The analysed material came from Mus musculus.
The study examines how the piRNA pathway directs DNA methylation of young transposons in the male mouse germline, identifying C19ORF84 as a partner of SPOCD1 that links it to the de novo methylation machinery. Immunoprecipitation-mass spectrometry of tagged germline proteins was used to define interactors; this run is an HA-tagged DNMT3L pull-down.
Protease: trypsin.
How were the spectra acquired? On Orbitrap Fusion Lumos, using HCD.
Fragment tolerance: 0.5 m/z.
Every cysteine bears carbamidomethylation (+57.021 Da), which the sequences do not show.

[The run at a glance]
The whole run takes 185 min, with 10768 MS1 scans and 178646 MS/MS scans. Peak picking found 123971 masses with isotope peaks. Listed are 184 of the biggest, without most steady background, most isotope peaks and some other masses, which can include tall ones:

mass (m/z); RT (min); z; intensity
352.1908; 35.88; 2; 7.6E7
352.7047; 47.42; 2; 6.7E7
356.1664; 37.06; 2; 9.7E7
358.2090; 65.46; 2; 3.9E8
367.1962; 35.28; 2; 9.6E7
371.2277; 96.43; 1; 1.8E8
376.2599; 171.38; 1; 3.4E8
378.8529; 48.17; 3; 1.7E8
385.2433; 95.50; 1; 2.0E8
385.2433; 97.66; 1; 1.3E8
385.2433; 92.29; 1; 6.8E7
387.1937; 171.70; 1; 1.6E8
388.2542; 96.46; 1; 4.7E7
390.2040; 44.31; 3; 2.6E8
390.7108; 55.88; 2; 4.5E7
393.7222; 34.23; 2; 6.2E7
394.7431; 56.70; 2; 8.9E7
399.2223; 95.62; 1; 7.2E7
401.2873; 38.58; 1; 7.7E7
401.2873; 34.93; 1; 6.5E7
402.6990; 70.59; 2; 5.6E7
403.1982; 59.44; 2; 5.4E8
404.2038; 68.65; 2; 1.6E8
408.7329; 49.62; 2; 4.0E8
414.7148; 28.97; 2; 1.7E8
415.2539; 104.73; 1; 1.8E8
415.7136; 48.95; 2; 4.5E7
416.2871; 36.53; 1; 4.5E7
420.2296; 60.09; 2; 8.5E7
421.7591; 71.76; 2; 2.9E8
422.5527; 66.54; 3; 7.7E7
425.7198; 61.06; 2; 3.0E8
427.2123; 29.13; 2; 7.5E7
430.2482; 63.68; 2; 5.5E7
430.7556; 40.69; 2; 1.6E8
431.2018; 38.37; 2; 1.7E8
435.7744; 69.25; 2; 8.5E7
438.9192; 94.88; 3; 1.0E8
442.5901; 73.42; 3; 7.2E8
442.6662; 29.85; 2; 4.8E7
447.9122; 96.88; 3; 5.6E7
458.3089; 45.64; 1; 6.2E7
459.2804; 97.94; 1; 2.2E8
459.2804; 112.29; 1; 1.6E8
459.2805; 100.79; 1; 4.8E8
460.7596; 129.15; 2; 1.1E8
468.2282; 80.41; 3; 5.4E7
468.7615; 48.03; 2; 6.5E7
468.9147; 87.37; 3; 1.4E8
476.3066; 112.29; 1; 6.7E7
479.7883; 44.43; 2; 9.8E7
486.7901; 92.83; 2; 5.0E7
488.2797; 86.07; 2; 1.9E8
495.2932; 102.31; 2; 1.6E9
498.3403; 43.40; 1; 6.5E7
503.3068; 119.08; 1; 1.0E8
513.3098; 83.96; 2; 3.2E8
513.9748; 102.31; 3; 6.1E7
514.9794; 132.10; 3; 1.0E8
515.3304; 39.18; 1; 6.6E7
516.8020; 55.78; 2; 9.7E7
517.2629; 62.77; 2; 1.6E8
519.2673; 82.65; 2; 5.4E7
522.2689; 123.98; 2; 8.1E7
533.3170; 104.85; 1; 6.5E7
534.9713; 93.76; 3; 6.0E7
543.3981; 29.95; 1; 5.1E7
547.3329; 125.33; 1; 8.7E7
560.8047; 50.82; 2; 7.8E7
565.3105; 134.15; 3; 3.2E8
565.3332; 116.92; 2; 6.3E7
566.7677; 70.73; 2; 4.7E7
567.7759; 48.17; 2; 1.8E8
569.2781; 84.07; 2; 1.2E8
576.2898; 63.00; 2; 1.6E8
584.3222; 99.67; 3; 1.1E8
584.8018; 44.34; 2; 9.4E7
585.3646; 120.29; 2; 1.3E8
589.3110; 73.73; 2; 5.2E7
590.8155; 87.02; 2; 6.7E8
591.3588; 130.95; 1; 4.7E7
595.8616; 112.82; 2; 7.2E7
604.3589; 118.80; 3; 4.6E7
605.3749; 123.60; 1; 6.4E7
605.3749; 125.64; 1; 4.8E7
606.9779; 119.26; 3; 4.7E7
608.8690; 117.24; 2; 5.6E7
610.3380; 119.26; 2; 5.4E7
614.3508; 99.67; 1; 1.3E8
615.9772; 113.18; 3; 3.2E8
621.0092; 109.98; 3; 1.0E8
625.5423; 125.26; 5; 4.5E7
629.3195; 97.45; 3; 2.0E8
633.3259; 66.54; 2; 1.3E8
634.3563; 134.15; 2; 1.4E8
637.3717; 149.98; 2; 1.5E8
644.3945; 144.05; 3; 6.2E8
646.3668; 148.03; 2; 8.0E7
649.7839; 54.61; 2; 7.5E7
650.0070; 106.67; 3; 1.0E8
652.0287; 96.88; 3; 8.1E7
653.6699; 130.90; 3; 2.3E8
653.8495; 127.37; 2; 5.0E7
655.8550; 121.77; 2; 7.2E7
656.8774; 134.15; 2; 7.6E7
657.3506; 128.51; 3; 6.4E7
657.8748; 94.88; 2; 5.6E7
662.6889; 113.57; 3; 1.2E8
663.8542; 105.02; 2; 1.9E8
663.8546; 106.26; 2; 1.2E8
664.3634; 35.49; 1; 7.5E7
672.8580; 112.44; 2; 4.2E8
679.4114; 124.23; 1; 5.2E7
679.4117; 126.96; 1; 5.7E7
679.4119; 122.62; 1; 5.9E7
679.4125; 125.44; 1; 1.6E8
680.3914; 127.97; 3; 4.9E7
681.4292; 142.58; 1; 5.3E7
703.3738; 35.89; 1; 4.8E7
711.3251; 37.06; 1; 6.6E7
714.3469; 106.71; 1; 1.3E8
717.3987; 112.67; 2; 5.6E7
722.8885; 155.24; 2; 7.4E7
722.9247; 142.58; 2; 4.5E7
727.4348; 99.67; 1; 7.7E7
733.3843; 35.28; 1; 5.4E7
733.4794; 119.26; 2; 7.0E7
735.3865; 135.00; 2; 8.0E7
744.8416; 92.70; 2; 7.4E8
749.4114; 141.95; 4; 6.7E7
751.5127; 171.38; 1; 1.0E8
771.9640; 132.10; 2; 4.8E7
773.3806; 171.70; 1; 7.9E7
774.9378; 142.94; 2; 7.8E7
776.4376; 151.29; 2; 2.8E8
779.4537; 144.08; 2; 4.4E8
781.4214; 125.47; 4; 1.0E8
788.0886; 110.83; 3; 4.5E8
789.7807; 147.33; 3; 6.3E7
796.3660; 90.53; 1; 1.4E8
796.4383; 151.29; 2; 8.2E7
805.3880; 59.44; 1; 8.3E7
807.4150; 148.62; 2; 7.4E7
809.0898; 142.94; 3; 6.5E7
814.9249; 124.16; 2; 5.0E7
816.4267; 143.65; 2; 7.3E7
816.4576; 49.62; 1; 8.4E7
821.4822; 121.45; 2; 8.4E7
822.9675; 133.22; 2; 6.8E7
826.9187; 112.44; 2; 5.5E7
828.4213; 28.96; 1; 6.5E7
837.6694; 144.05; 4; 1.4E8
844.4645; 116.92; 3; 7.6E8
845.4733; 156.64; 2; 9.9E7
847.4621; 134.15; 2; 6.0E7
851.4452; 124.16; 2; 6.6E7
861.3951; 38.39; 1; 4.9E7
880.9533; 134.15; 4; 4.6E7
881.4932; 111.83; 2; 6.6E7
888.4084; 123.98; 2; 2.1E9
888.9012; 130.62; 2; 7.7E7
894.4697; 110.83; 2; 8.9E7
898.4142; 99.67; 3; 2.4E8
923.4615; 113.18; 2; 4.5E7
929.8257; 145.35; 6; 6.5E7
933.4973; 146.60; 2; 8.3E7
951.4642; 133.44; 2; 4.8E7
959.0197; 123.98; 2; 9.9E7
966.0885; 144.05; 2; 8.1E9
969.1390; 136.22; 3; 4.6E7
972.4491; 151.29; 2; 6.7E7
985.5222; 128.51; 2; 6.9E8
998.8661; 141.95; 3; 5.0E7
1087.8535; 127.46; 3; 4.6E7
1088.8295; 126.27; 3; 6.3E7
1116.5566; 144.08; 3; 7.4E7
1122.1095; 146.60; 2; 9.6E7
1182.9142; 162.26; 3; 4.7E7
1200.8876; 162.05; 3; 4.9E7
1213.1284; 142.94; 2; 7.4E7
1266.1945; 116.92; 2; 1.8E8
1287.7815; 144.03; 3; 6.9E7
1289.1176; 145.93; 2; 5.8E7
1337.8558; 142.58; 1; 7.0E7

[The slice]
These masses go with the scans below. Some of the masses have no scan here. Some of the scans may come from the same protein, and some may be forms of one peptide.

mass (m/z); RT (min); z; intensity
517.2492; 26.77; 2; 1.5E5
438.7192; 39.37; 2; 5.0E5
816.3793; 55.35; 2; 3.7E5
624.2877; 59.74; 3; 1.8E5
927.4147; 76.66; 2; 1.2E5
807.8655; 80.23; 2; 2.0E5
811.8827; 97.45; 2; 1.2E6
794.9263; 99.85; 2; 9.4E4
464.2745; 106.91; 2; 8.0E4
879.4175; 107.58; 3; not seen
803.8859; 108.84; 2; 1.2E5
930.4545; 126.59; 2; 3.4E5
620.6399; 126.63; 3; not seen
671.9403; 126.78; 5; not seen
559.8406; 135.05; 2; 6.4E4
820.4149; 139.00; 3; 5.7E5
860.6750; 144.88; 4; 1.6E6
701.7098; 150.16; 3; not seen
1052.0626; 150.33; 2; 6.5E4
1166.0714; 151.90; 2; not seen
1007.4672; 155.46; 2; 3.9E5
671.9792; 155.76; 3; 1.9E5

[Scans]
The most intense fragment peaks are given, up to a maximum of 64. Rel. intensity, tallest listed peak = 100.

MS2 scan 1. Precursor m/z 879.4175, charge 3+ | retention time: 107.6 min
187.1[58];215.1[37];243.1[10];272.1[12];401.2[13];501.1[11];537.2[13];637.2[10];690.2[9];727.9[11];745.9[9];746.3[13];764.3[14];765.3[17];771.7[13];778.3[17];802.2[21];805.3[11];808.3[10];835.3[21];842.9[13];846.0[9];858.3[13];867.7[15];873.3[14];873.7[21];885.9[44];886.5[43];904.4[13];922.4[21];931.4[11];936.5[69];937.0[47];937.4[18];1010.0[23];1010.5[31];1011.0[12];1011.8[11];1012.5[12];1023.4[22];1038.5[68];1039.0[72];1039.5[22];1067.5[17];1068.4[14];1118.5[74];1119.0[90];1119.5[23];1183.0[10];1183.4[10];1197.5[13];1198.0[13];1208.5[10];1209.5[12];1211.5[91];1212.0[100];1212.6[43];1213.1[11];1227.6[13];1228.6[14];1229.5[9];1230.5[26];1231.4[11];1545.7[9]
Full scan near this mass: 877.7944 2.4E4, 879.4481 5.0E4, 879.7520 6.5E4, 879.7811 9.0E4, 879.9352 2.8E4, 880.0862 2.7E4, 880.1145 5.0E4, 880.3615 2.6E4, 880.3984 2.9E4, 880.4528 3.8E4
Fragment matches:
b10-NH3	1211.5
b18^2	937.0
a2	215.1
y9	1023.4
y8	922.4
precursor-H2O^3	873.7
y7	835.3
b10	1228.6
y6	764.3
y22^2	1198.0
y8-H2O or y17^2	904.4
y4	537.2
b14^2	771.7
y6-H2O	746.3
b16^2	858.3
b4	501.1
b2	243.1
y12	1208.5
b10 isotope	1229.5
Best match: ELEEISERLEEAGGATSAQVEM[Oxidation]NK
Probability: 99%
Close rivals: none close

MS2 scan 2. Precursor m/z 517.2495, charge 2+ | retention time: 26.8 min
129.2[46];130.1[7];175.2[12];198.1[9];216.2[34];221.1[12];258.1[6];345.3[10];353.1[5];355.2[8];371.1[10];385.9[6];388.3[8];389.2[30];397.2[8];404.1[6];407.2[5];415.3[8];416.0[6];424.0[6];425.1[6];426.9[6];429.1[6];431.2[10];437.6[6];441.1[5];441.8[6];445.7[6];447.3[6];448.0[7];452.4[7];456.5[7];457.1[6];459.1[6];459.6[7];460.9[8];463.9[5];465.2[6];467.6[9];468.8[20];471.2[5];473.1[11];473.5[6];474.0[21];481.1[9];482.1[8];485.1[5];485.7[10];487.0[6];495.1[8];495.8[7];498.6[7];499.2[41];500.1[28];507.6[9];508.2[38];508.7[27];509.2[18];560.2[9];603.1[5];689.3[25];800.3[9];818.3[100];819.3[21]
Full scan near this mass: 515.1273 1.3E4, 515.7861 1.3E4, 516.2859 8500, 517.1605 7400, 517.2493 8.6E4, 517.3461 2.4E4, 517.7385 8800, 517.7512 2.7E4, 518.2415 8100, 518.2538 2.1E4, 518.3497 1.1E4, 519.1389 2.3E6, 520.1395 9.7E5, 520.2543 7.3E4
Fragment matches:
y6	818.3
precursor-H2O^2	508.2
b2	216.2
y5	689.3
y6 isotope	819.3
y7^2 or b4	474.0
y1	175.2
y3	431.2
b3 or y5^2	345.3
y4	560.2
y6-H2O	800.3
b2-H2O	198.1
b4-NH3	457.1
b5	603.1
Best match: SKEEEQQR
Probability: 98%
Close rivals: none close

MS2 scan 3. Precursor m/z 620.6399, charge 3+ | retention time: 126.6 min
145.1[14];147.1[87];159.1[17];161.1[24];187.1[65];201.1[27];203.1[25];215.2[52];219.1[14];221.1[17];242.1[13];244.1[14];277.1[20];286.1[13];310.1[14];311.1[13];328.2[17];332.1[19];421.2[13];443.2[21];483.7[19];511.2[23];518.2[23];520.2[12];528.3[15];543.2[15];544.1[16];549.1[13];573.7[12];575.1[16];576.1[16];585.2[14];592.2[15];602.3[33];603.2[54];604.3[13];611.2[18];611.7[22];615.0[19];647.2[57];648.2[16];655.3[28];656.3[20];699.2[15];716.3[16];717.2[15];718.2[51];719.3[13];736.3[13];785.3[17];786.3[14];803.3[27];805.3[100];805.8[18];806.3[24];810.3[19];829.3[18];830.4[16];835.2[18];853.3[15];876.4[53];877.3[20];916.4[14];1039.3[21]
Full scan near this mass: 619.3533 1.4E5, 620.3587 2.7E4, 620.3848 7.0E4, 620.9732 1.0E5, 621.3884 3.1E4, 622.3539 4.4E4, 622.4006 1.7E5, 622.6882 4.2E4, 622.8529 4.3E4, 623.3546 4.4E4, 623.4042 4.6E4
Fragment matches:
y9	805.3
y1	147.1
a2	187.1
y7	647.2
y10	876.4
b2	215.2
y8	718.2
b8-H2O	803.3
y2-NH3	201.1
y6	518.2
y11	1039.3
y10 isotope	877.3
y4	332.1
b9-H2O^2	483.7
y7 isotope	648.2
b10^2	528.3
y8 isotope	719.3
b3	286.1
y11^2	520.2
Best match: TLASLFSTYASAEADGGAK
Probability: 99%
Close rivals: none close

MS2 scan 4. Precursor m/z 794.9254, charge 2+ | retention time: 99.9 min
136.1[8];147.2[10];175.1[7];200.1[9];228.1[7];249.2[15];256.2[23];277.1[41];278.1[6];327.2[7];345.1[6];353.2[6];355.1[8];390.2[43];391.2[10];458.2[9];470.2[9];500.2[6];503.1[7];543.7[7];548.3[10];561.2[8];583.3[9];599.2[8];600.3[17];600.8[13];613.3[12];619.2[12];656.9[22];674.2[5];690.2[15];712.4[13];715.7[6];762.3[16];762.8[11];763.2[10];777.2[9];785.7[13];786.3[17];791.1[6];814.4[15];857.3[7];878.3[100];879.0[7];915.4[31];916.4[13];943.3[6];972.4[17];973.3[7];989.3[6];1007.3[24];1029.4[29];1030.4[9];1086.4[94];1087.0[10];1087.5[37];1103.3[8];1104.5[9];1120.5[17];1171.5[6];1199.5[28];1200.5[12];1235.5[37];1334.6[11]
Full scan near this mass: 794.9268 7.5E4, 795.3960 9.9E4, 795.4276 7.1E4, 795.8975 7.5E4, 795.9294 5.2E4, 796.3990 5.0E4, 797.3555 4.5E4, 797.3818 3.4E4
Fragment matches:
y14	1086.4
b3	390.2
b2	277.1
y11	915.4
y13	1029.4
y15	1199.5
y16^2	656.9
y15^2	600.3
y12	972.4
y8	690.2
a2	249.2
y11 isotope	916.4
precursor-H2O^2	785.7
y15 isotope	1200.5
y7	619.2
b3 isotope	391.2
y6	548.3
y13 isotope	1030.4
y11^2	458.2
b6-H2O	599.2
b4	503.1
y14^2	543.7
y12 isotope	973.3
y1	175.1
b7	674.2
Best match: YLLLGGGPGAAAGSTAGR
Probability: 99%
Close rivals: none close

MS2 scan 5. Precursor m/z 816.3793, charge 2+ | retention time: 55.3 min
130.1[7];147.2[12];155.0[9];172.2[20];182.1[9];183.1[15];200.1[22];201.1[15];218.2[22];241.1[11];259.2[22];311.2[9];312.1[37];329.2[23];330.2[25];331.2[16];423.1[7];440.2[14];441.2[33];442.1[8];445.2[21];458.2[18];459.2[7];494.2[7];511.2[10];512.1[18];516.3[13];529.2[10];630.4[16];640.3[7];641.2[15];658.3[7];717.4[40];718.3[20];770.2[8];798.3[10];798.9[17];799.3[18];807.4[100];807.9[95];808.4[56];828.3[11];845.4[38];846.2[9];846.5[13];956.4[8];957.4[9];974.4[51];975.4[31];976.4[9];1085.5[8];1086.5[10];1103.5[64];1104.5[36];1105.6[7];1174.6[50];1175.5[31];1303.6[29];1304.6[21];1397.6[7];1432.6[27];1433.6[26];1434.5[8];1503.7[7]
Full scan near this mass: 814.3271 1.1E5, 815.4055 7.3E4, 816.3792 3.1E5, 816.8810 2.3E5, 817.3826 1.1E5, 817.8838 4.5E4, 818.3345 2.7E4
Fragment matches:
precursor-H2O^2	807.4
y10	1103.5
y9	974.4
y11	1174.6
y7	717.4
y8	845.4
b3-NH3	312.1
y10 isotope	1104.5
b4-NH3	441.2
y11 isotope	1175.5
y9 isotope	975.4
y12	1303.6
y13	1432.6
y13 isotope	1433.6
b3	329.2
b2	200.1
y2	218.2
y4	445.2
y12 isotope	1304.6
a2	172.2
y7 isotope	718.3
b5-NH3	512.1
b4	458.2
y3	331.2
y6	630.4
b2-NH3	183.1
b6-NH3	641.2
b4-H2O	440.2
y5	516.3
y1	147.2
y8-NH3	828.3
b5-H2O	511.2
y10-NH3	1086.5
b5	529.2
y9-NH3	957.4
b3-H2O	311.2
b2-H2O	182.1
y9-H2O	956.4
b4-NH3 isotope	442.1
y10-H2O	1085.5
b7-NH3	770.2
b13-NH3	1397.6
b6-H2O	640.3
y14	1503.7
b6	658.3
y1-NH3	130.1
y8^2	423.1
b4 isotope	459.2
Best match: QAEEAEEQSNANLAK
Probability: 99%
Close rivals: none close

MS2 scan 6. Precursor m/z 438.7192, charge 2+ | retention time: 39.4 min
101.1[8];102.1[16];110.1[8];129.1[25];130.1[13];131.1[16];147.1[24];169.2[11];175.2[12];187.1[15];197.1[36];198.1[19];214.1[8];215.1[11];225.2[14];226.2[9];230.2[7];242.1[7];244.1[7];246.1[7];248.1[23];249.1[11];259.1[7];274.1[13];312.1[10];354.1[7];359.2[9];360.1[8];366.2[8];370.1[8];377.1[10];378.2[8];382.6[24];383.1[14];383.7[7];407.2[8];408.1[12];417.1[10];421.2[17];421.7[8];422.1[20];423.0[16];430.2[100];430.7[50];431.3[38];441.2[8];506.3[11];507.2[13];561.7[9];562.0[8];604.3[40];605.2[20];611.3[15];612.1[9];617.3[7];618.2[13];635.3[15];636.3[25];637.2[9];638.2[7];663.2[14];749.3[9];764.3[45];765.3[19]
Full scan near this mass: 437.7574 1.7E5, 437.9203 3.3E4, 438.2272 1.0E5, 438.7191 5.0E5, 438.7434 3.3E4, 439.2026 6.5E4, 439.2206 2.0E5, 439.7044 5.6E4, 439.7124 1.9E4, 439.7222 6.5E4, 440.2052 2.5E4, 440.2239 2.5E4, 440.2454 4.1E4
Fragment matches:
y1-H2O	129.1
y1	147.1
y2	248.1
y5	635.3
b5-H2O	611.3
b2-NH3	225.2
y4	506.3
y3	377.1
a1	101.1
a2	214.1
y5-H2O	617.3
b2	242.1
y2-H2O	230.2
b3-NH3	354.1
Best match: QLEEETK
Probability: 99%
Close rivals: none close

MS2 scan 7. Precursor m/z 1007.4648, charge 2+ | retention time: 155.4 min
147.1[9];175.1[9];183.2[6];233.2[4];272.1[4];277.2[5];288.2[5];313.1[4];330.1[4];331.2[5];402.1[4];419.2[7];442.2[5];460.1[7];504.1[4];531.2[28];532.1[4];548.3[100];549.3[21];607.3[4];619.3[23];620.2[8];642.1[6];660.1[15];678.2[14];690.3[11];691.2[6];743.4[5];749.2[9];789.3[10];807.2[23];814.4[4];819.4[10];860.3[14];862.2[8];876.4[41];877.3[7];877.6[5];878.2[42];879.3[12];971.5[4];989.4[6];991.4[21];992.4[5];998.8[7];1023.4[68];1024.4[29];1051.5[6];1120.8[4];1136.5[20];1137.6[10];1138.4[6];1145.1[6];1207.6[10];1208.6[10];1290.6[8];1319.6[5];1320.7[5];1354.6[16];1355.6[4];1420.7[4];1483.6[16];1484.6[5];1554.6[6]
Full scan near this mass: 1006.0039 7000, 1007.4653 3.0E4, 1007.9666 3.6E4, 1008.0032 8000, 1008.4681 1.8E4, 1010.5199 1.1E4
Fragment matches:
y4	548.3
y9	1023.4
b9	878.2
y8	876.4
y9 isotope	1024.4
b6	531.2
b8	807.2
y5	619.3
y4 isotope	549.3
b10	991.4
y10	1136.5
y12	1354.6
y13	1483.6
b7	660.1
y12^2	678.2
b9-H2O	860.3
b9 isotope	879.3
y6	690.3
b8-H2O	789.3
y7	819.4
y10 isotope	1137.6
y11	1207.6
y1	175.1
y5 isotope	620.2
y8 isotope	877.3
b5	460.1
b11	1138.4
y14	1554.6
y6 isotope	691.2
b7-H2O	642.1
b2-H2O	183.2
b5-H2O	442.2
b10 isotope	992.4
y2	288.2
y13 isotope	1484.6
b6 isotope	532.1
y12 isotope	1355.6
Best match: [Acetyl]-SAGSDAEM[Oxidation]AIFGEAAPYLR
Probability: 99%
Close rivals: none close

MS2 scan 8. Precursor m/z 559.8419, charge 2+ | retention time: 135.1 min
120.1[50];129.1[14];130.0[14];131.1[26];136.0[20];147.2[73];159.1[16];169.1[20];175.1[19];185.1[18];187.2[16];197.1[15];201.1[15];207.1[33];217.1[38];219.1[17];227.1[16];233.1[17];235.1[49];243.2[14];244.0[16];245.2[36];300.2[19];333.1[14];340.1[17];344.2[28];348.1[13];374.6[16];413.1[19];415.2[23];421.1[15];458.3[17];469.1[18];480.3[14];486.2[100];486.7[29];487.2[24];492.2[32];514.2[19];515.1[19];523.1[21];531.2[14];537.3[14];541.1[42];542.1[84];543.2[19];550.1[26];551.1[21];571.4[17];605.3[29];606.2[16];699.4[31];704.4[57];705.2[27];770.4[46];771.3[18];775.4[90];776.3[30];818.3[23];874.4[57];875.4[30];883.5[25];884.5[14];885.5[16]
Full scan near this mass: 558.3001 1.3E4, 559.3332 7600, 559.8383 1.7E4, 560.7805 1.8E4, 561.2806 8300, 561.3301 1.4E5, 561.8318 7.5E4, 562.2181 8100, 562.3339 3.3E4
Fragment matches:
y9^2	486.2
y7	775.4
y6	704.4
y8	874.4
a2	217.1
b2	245.2
y4	492.2
y7 isotope	776.3
y8 isotope	875.4
y5	605.3
b3	344.2
y6 isotope	705.2
b4	415.2
b5	514.2
y1	175.1
b2-H2O	227.1
y3	421.1
Best match: FPVAVLAVFR
Probability: 99%
Close rivals: none close

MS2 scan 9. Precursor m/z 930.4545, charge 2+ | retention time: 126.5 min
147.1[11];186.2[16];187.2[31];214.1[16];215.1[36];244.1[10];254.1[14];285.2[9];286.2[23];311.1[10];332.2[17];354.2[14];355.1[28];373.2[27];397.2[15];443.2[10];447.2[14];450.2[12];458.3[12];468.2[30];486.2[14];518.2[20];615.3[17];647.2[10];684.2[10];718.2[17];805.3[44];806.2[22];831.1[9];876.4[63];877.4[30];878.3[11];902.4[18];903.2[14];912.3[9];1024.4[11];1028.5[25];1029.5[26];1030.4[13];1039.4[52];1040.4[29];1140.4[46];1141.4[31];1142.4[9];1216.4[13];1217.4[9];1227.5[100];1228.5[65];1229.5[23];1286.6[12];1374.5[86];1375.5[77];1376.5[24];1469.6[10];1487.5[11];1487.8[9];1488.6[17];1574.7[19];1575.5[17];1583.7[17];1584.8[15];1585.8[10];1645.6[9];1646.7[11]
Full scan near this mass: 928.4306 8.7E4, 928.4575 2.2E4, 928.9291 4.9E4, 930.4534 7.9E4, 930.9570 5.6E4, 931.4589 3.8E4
The same neutral mass as scan 3, in a different charge state and at about the same time. Shared peaks include scan 3's y1, y4, y6, y7, y8, y9, y10 and y11.
Fragment matches:
y13	1227.5
y14	1374.5
y14 isotope	1375.5
y13 isotope	1228.5
y10	876.4
y11	1039.4
y12	1140.4
y9	805.3
b2	215.1
a2	187.2
y12 isotope	1141.4
y10 isotope	877.4
b5-H2O	468.2
y11 isotope	1040.4
b4-H2O	355.1
b4	373.2
b3	286.2
y9 isotope	806.2
y6	518.2
y16	1574.7
b6-H2O	615.3
y4	332.2
y8	718.2
y16 isotope	1575.5
y5	447.2
b5	486.2
a5	458.3
y1	147.1
y17 isotope	1646.7
y15-H2O	1469.6
y7	647.2
y17	1645.6
y15	1487.8
Best match: TLASLFSTYASAEADGGAK
Probability: 99%
Close rivals: none close

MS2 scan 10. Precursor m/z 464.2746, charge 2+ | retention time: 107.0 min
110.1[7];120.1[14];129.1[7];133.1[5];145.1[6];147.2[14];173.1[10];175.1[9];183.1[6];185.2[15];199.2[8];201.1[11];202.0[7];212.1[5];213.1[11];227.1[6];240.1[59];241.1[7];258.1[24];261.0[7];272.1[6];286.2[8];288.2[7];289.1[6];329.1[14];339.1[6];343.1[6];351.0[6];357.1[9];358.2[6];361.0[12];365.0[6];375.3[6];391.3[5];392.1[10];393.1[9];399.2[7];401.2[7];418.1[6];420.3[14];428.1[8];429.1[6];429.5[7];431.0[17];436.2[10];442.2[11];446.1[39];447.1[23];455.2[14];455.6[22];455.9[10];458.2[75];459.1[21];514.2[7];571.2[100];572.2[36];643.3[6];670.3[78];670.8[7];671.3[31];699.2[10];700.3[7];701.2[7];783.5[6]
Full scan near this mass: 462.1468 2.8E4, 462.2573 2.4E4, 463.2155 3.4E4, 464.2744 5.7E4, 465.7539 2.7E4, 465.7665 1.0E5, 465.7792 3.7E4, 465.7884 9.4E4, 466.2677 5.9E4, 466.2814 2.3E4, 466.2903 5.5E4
Fragment matches:
y4	571.2
y5	670.3
y3	458.2
b3-H2O	240.1
y4 isotope	572.2
b3	258.1
y3 isotope	459.1
a4	329.1
precursor-H2O^2	455.2
y2	361.0
a5	442.2
y7^2	436.2
y6^2	392.1
y1	175.1
b4	357.1
y4^2	286.2
b2	145.1
b4-H2O	339.1
y6	783.5
y2-H2O	343.1
Best match: GSLVLPWR
Probability: 99%
Close rivals: none close

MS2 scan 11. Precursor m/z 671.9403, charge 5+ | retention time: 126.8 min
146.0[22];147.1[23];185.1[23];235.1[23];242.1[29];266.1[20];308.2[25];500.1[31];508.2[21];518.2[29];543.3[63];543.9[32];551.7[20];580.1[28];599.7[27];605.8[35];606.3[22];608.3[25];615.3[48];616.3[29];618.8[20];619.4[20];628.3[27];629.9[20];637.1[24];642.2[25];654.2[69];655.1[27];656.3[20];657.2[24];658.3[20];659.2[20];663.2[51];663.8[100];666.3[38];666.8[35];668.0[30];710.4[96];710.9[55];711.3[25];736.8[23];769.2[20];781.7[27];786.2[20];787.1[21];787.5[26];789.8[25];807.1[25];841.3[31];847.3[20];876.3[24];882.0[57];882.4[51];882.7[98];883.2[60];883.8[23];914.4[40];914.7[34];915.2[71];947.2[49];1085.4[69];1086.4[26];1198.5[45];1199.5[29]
Fragment matches: nothing assigned
Best match: no confident match

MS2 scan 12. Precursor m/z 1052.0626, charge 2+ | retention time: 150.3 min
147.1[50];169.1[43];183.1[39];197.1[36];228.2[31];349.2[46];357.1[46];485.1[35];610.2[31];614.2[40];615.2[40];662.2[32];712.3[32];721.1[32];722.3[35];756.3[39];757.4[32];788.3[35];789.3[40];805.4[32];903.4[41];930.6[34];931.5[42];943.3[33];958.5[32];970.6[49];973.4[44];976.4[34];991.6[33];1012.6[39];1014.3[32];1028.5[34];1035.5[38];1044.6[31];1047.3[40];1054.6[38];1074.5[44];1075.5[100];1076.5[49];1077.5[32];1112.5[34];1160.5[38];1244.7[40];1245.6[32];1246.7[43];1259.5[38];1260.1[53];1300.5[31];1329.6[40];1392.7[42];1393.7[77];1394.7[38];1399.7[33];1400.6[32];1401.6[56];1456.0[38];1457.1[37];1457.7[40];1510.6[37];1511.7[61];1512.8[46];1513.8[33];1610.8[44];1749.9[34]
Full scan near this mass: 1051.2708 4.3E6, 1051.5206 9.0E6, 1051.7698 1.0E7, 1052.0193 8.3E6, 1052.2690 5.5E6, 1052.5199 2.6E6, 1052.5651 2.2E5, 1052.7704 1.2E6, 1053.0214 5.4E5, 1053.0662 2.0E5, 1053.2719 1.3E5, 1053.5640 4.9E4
Fragment matches:
y1	147.1
y3	349.2
y10	1074.5
y9	973.4
y12	1244.7
b12	1329.6
b4	485.1
b10-H2O	1112.5
b6	712.3
y12 isotope	1245.6
b2	228.2
Best match: NLQEQVM[Oxidation]AVTAQIQALTTK
Probability: 98%
Close rivals: none close

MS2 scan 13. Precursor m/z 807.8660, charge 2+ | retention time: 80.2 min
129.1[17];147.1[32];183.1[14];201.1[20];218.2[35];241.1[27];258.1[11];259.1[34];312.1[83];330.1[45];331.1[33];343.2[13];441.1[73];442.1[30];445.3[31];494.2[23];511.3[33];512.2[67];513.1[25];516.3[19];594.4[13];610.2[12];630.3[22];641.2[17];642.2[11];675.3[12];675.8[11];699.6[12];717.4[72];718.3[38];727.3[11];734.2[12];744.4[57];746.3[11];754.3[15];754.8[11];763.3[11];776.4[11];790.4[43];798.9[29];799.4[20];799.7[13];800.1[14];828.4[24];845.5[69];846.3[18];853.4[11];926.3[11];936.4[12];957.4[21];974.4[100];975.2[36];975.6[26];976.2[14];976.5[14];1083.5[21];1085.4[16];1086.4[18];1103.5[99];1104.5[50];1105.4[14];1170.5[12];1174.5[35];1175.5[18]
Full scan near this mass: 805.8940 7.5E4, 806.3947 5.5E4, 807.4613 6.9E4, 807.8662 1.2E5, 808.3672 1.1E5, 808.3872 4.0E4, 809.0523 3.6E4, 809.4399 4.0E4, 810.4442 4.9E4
Relative to scan 5, the neutral mass is about 17.03 Da lighter. Recurring here: that scan's y4, y5, y6, y7, y8, y9, y10 and y11. Moved by the same mass: scan 5's b2 to 183.1, b3 to 312.1, b4 to 441.1, b5 to 512.2, b6 to 641.2.
Fragment matches:
y9	974.4
y10	1103.5
b3	312.1
b4	441.1
y7	717.4
y8	845.5
b5	512.2
y10 isotope	1104.5
y7 isotope	718.3
y9 isotope	975.2
y2	218.2
y11	1174.5
y1	147.1
y4	445.3
b4 isotope	442.1
precursor-H2O^2	798.9
b5 isotope	513.1
y8-NH3	828.4
b5-H2O	494.2
y6	630.3
y9-NH3 or a9	957.4
y2-NH3	201.1
y5	516.3
y11 isotope	1175.5
y8 isotope	846.3
y1-H2O	129.1
b6	641.2
b2	183.1
b11	1170.5
Best match: [Gln->pyro-Glu]-QAEEAEEQSNANLAK
Probability: 99%
Close rivals: none close

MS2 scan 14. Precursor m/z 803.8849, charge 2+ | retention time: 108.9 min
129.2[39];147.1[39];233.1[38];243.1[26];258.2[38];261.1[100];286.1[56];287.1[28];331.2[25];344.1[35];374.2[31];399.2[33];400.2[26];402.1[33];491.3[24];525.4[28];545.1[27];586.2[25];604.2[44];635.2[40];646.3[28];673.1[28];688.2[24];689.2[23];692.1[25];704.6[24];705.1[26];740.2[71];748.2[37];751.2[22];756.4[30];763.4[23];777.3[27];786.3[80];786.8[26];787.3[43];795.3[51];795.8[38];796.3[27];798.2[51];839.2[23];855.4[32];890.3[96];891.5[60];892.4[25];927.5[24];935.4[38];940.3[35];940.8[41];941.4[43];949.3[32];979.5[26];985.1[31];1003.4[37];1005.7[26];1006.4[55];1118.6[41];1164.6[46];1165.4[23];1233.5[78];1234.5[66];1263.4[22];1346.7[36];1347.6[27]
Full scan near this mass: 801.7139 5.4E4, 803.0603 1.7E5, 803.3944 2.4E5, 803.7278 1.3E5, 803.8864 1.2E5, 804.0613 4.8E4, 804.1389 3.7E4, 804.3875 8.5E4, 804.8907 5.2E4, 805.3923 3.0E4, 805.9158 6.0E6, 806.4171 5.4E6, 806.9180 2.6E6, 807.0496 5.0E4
Fragment matches:
b2	261.1
y9	890.3
b7-H2O or y8-NH3	786.3
y12	1233.5
y12 isotope	1234.5
y9 isotope	891.5
b5	604.2
y11	1118.6
y1-H2O	129.2
y1	147.1
a2	233.1
y10	1003.4
y13	1346.7
y4 or y8^2	402.1
b3	374.2
y13 isotope	1347.6
b2-H2O	243.1
b5-H2O	586.2
y3	331.2
Best match: MEIDDLSSNAEAIAK
Probability: 99%
Close rivals: none close

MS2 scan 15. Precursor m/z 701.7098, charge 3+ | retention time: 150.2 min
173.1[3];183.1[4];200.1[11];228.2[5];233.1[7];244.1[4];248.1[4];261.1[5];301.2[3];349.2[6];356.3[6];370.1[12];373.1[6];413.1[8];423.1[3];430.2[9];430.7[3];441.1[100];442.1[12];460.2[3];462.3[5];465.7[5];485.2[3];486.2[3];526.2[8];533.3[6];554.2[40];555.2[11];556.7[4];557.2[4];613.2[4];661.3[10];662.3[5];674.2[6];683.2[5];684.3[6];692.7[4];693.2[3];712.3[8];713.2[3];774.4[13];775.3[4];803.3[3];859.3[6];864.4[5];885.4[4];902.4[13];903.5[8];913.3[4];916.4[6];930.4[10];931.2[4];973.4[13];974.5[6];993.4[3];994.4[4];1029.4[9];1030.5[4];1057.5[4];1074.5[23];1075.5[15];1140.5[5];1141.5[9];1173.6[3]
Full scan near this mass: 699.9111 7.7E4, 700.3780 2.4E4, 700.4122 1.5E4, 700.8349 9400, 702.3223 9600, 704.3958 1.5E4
Same neutral mass as scan 12, in a different charge state and at about the same time. Shared peaks include that scan's b2, b4, b6, y3, y9 and y10.
Fragment matches:
y10	1074.5
y10 isotope	1075.5
y7	774.4
y9	973.4
y8	902.4
a2	200.1
b8	930.4
y6	661.3
b9	1029.4
b7^2	430.2
y8 isotope	903.5
b6	712.3
y5	533.3
y3	349.2
b7	859.3
b3	356.3
y9 isotope	974.5
a6	684.3
b2	228.2
y6 isotope	662.3
y4	462.3
b9 isotope	1030.5
b8-NH3	913.3
b10-H2O^2	556.7
y7 isotope	775.3
b5	613.2
y8-NH3	885.4
b8 isotope	931.2
y10-NH3	1057.5
y2	248.1
b4	485.2
y11	1173.6
b6 isotope	713.2
Best match: NLQEQVM[Oxidation]AVTAQIQALTTK
Probability: 99%
Close rivals: none close

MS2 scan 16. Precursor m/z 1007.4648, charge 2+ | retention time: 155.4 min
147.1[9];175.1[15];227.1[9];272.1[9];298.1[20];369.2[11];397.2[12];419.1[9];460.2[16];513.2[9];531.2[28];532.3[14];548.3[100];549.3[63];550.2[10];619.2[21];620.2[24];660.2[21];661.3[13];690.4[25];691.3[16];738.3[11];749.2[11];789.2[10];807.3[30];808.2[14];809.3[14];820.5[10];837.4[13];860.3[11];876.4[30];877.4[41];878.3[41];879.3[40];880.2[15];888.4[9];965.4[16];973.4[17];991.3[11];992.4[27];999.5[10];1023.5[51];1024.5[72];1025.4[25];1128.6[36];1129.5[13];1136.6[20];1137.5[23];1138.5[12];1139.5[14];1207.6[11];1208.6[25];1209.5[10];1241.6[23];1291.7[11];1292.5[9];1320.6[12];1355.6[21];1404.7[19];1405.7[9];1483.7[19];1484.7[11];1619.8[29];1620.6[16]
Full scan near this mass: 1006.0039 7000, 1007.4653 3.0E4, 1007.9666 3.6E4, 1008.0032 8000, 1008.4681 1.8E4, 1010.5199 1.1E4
The same precursor as scan 7 and at about the same time. Recurring here: that scan's y4, y5, y6, y8, y9, y10, y11 and y13.
Fragment matches:
y4	548.3
y9	1023.5
b9	878.3
y8	876.4
b8	807.3
b6 or y4-NH3	531.2
y6	690.4
b7	660.2
y5	619.2
y10	1136.6
y13	1483.7
b10-H2O	973.4
b5	460.2
y1	175.1
b8 isotope	808.2
b10	991.3
y11	1207.6
b9-H2O	860.3
y13 isotope	1484.7
b8-H2O	789.2
b6-H2O	513.2
Best match: [Acetyl]-SAGSDAEM[Oxidation]AIFGEAAPYLR
Probability: 99%
Close rivals: none close

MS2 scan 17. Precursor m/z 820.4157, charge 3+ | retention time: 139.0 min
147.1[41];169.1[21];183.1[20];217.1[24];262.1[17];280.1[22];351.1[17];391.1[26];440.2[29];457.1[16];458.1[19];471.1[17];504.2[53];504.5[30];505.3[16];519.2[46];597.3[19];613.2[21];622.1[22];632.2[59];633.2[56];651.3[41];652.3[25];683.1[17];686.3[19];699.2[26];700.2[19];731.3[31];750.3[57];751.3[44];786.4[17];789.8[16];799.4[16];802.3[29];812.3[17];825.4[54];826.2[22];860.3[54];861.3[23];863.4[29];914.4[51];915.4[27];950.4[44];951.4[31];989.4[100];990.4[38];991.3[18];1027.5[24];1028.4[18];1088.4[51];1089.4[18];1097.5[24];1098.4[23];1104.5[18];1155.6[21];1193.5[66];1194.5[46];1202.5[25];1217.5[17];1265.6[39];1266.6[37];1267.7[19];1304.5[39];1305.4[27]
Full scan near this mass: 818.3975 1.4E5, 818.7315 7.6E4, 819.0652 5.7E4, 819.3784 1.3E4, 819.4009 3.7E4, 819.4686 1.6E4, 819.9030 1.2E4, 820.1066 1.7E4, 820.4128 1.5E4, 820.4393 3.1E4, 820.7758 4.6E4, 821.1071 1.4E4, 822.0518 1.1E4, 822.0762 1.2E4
Fragment matches:
y8	989.4
y5	632.2
y7	860.3
y9	1088.4
b8 or b16^2	914.4
y4	519.2
y11	1304.5
y8 isotope	990.4
y6	731.3
y11 isotope	1305.4
b6	699.2
y3	391.1
b9	1027.5
y7 isotope	861.3
b11^2	622.1
b11-NH3^2 or b11-H2O^2	613.2
b10	1155.6
b12^2	686.3
y9 isotope	1089.4
b9 isotope	1028.4
y2	262.1
b7	786.4
y10	1217.5
Best match: KLENDVSQLQSEVEEVIQESR
Probability: 99%
Close rivals: none close

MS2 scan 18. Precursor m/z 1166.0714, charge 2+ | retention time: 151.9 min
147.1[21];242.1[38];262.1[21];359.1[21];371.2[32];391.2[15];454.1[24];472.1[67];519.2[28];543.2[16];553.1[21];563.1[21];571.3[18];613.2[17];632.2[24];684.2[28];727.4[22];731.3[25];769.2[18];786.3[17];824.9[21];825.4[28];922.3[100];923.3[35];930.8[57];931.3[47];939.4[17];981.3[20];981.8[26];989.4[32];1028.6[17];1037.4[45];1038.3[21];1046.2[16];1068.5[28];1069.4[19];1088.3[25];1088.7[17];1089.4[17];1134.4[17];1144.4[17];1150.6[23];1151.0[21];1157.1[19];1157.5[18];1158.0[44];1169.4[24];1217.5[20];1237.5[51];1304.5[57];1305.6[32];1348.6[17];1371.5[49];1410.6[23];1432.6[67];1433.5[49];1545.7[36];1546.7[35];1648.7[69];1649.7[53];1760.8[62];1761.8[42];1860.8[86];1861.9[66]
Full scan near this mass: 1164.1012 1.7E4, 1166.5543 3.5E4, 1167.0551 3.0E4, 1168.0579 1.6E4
Against scan 17, the neutral mass is about 128.10 Da lighter. The peaks in common include that scan's y3, y4, y5, y6, y8, y9, y10 and y11. Shifted by that mass: scan 17's b6 to 571.3 (b5 here).
Fragment matches:
b4	472.1
y12	1432.6
y15	1760.8
y16^2	930.8
y11	1304.5
y12 isotope	1433.5
precursor-NH3^2	1158.0
y15 isotope	1761.8
y13	1545.7
y13 isotope	1546.7
y8	989.4
y11 isotope	1305.6
y4	519.2
y6	731.3
b4-H2O	454.1
y5	632.2
y2	262.1
b5-H2O	553.1
y10	1217.5
precursor-H2O^2	1157.1
b7-NH3	769.2
b5	571.3
y9	1088.7
b7	786.3
a5	543.2
y3	391.2
Best match: LENDVSQLQSEVEEVIQESR
Probability: 99%
Close rivals: none close

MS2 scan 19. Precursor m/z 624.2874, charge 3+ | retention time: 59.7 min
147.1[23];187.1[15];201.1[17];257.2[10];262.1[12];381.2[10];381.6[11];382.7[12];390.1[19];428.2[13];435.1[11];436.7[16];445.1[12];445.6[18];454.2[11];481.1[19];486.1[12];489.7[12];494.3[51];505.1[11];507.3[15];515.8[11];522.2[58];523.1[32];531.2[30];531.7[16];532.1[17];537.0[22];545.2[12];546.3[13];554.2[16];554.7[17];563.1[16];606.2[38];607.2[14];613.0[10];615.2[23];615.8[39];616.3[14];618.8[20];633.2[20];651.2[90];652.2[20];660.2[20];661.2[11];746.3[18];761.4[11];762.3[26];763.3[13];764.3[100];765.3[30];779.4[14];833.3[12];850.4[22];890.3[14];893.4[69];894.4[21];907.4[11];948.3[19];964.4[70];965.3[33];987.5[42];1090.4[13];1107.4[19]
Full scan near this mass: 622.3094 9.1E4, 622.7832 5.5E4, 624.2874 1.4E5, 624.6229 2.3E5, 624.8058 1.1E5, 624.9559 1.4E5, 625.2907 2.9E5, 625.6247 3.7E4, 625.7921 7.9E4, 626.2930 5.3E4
Fragment matches:
y6	764.3
y5	651.2
y8	964.4
y7	893.4
y4	522.2
y8 isotope	965.3
y6 isotope	765.3
b4-H2O	531.2
b6-NH3	762.3
y1	147.1
y7 isotope	894.4
y5 isotope	652.2
y5-H2O	633.2
b9	1107.4
y6-H2O	746.3
b9^2	554.7
b6	779.4
b6-NH3 isotope	763.3
b9-H2O^2	545.2
y6^2	382.7
b8^2	489.7
y3	435.1
b6-H2O	761.4
b7^2	454.2
b7	907.4
b2	257.2
Best match: QKYEETQAELESCQK
Probability: 99%
Close rivals: none close

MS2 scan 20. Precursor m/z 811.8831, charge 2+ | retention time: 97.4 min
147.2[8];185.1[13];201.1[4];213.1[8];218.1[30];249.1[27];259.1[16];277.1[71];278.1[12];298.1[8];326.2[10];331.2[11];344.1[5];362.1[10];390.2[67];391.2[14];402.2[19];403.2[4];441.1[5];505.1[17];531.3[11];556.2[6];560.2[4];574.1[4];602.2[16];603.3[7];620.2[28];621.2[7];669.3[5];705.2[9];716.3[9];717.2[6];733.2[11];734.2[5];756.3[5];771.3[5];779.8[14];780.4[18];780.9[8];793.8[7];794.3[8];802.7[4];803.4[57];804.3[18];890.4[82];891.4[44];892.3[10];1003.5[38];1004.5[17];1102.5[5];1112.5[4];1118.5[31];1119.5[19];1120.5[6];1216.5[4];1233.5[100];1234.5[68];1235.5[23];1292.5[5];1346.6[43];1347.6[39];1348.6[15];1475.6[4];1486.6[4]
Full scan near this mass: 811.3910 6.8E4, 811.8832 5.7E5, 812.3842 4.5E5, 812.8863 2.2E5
Relative to scan 14, this peptide measures about 16.00 Da heavier. Shared peaks include scan 14's y1, y3, y9, y10, y11, y12 and y13. Shifted by that mass: scan 14's b2 to 277.1, b3 to 390.2, b5 to 620.2.
Fragment matches:
y12	1233.5
y9	890.4
b2	277.1
y12 isotope	1234.5
b3	390.2
y9 isotope	891.4
y13	1346.6
y13 isotope	1347.6
y10	1003.5
y11	1118.5
y2	218.1
b5	620.2
a2	249.1
y11 isotope	1119.5
y4	402.2
b4	505.1
y10 isotope	1004.5
b2-H2O	259.1
y6 or b5-H2O	602.2
b3 isotope	391.2
y5	531.3
y3	331.2
b6	733.2
a3	362.1
a6	705.2
y7	716.3
y1	147.2
b5 isotope	621.2
b12	1292.5
b6 isotope	734.2
y2-NH3	201.1
y12-NH3	1216.5
y14	1475.6
y11^2	560.2
y4 isotope	403.2
Best match: M[Oxidation]EIDDLSSNAEAIAK
Probability: 99%
Close rivals: none close

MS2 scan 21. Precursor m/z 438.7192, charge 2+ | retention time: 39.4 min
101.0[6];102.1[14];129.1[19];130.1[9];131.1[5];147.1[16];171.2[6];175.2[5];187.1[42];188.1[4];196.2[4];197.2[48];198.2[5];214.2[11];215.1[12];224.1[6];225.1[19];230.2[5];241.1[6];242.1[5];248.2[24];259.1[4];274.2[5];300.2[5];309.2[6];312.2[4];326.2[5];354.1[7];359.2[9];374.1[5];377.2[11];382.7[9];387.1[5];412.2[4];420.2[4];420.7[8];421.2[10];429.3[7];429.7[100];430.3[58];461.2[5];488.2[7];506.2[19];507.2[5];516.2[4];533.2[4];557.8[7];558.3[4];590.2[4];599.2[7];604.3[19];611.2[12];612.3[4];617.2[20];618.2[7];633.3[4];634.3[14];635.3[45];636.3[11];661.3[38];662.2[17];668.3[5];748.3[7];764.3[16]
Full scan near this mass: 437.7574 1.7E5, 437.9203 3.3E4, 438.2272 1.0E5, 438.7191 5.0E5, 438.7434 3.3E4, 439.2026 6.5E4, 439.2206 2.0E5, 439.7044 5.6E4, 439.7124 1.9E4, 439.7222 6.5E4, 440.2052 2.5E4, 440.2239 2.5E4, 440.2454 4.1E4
The same precursor as scan 6 and at about the same time. The peaks in common include scan 6's y1, y2, y3, y4 and y5.
Fragment matches:
precursor-H2O^2	429.7
y5	635.3
y2	248.2
y5-H2O	617.2
y4	506.2
b2-NH3	225.1
y1-H2O	129.1
y1	147.1
b5-H2O	611.2
a2	214.2
y5 isotope	636.3
y3	377.2
y3-H2O	359.2
y6	748.3
y4-H2O	488.2
b3-NH3	354.1
a1	101.0
b2-H2O	224.1
y2-H2O	230.2
y4 isotope	507.2
Best match: QLEEETK
Probability: 99%
Close rivals: none close

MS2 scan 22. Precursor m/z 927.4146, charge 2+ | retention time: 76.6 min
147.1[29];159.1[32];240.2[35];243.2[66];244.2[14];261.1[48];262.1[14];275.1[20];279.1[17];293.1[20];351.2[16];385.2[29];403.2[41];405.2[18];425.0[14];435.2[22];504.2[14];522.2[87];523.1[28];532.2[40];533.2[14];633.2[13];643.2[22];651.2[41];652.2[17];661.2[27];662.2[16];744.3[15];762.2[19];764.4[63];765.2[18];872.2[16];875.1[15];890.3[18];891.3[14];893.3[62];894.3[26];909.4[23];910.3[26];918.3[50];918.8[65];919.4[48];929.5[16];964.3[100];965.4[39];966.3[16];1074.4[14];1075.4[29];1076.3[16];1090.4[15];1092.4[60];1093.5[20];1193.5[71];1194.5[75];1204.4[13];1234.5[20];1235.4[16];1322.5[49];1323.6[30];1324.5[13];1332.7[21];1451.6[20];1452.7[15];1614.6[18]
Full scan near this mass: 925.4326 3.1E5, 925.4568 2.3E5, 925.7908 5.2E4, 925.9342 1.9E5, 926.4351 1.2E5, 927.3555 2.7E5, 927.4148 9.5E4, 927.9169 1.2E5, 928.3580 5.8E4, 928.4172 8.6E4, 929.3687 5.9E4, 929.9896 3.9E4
Compared with scan 19, this peptide measures about 17.03 Da lighter. Recurring here: scan 19's y1, y3, y4, y5, y6, y7 and y8. Moved by the same mass: that scan's b2 to 240.2, b6 to 762.2, b7 to 890.3, b9 to 1090.4.
Fragment matches:
y8	964.3
y4	522.2
y10	1193.5
precursor-H2O^2	918.8
y6	764.4
y7	893.3
y9	1092.4
y11	1322.5
b3	403.2
y5	651.2
b4	532.2
y8 isotope	965.4
b2	240.2
y11 isotope	1323.6
y1	147.1
b3-H2O	385.2
y9-NH3	1075.4
y4 isotope	523.1
b5	661.2
y7 isotope	894.3
b5-H2O	643.2
y3	435.2
b11	1332.7
y2	275.1
y12	1451.6
y9 isotope	1093.5
b6	762.2
b7	890.3
y13	1614.6
y6 isotope	765.2
y5 isotope	652.2
y9-NH3 isotope	1076.3
b6-H2O	744.3
y12 isotope	1452.7
b9	1090.4
b4 isotope	533.2
y9-H2O	1074.4
a4 or y4-H2O	504.2
a5 or y5-H2O	633.2
Best match: [Gln->pyro-Glu]-QKYEETQAELESCQK
Probability: 99%
Close rivals: none close

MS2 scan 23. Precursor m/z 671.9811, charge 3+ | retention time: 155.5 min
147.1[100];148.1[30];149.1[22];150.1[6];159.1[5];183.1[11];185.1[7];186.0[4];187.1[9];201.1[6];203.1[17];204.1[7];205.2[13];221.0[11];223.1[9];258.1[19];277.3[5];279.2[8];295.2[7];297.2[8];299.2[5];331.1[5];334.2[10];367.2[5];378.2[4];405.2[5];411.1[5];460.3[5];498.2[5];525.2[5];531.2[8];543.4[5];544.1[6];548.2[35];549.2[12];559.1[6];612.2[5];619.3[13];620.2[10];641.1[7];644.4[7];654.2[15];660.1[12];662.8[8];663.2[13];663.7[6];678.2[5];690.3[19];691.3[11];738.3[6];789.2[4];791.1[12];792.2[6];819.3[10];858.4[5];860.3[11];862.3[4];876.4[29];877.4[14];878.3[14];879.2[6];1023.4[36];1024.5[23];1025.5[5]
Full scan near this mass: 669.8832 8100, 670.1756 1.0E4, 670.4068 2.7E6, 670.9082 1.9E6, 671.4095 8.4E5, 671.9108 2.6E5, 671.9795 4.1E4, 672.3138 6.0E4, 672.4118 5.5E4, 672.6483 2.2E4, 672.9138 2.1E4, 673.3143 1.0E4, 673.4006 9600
Same neutral mass as scan 7, in a different charge state and at about the same time. Recurring here: that scan's b7, b9, y4, y5, y6, y7, y8 and y9.
Fragment matches:
y9	1023.4
y4	548.2
y8	876.4
y9 isotope	1024.5
y6	690.3
b3	258.1
b9	878.3
y8 isotope	877.4
y5	619.3
b13^2	663.2
b7	660.1
y4 isotope	549.2
y6 isotope	691.3
b2-H2O	183.1
b9-H2O	860.3
y7	819.3
y4-NH3 or b6	531.2
b9 isotope	879.2
b2	201.1
y8-H2O	858.4
b8-H2O	789.2
Best match: [Acetyl]-SAGSDAEM[Oxidation]AIFGEAAPYLR
Probability: 99%
Close rivals: none close

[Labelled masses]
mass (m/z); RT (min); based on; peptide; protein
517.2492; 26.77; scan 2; SKEEEQQR; Myh8 (or a close relative)
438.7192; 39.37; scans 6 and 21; QLEEETK; Myh8 (or a close relative)
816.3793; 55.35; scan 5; QAEEAEEQSNANLAK; Myh8
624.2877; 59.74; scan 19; QKYEETQAELESCQK; Myh8
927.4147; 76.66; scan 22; [Gln->pyro-Glu]-QKYEETQAELESCQK; Myh8
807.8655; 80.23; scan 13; [Gln->pyro-Glu]-QAEEAEEQSNANLAK; Myh8
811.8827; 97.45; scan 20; M[Oxidation]EIDDLSSNAEAIAK; Myh8
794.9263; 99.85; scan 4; YLLLGGGPGAAAGSTAGR; Ntn3
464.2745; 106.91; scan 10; GSLVLPWR; Ntn3
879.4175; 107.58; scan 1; ELEEISERLEEAGGATSAQVEM[Oxidation]NK; Myh8
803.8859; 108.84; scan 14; MEIDDLSSNAEAIAK; Myh8
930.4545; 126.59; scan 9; TLASLFSTYASAEADGGAK; Myh8
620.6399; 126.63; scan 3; TLASLFSTYASAEADGGAK; Myh8
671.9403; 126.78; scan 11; unlabelled; -
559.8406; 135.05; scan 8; FPVAVLAVFR; Ntn3
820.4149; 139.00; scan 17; KLENDVSQLQSEVEEVIQESR; Myh8
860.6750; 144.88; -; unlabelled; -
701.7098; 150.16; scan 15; NLQEQVM[Oxidation]AVTAQIQALTTK; Ngdn
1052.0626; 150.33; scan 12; NLQEQVM[Oxidation]AVTAQIQALTTK; Ngdn
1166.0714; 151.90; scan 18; LENDVSQLQSEVEEVIQESR; Myh8
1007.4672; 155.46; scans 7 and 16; [Acetyl]-SAGSDAEM[Oxidation]AIFGEAAPYLR; Myh8
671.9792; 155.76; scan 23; [Acetyl]-SAGSDAEM[Oxidation]AIFGEAAPYLR; Myh8

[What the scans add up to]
- Scans 1, 2, 3, 5, 6, 7, 9, 13, 14, 16, 17, 18, 19, 20, 21, 22 and 23: 10 peptides of Myosin-8 (Myh8, P13542). These scans cover residues 2-20, 619-637, 1145-1168, 1229-1243, 1264-1271, 1321-1327, 1461-1475, 1732-1752 and 1884-1898 of its 1937 residues. 2 of the peptides could also come from a close relative.
- Scans 4, 8 and 10: 3 peptides of Netrin-3 (Ntn3, Q9R1A3). These scans cover residues 483-492, 525-542 and 551-558 of its 580 residues.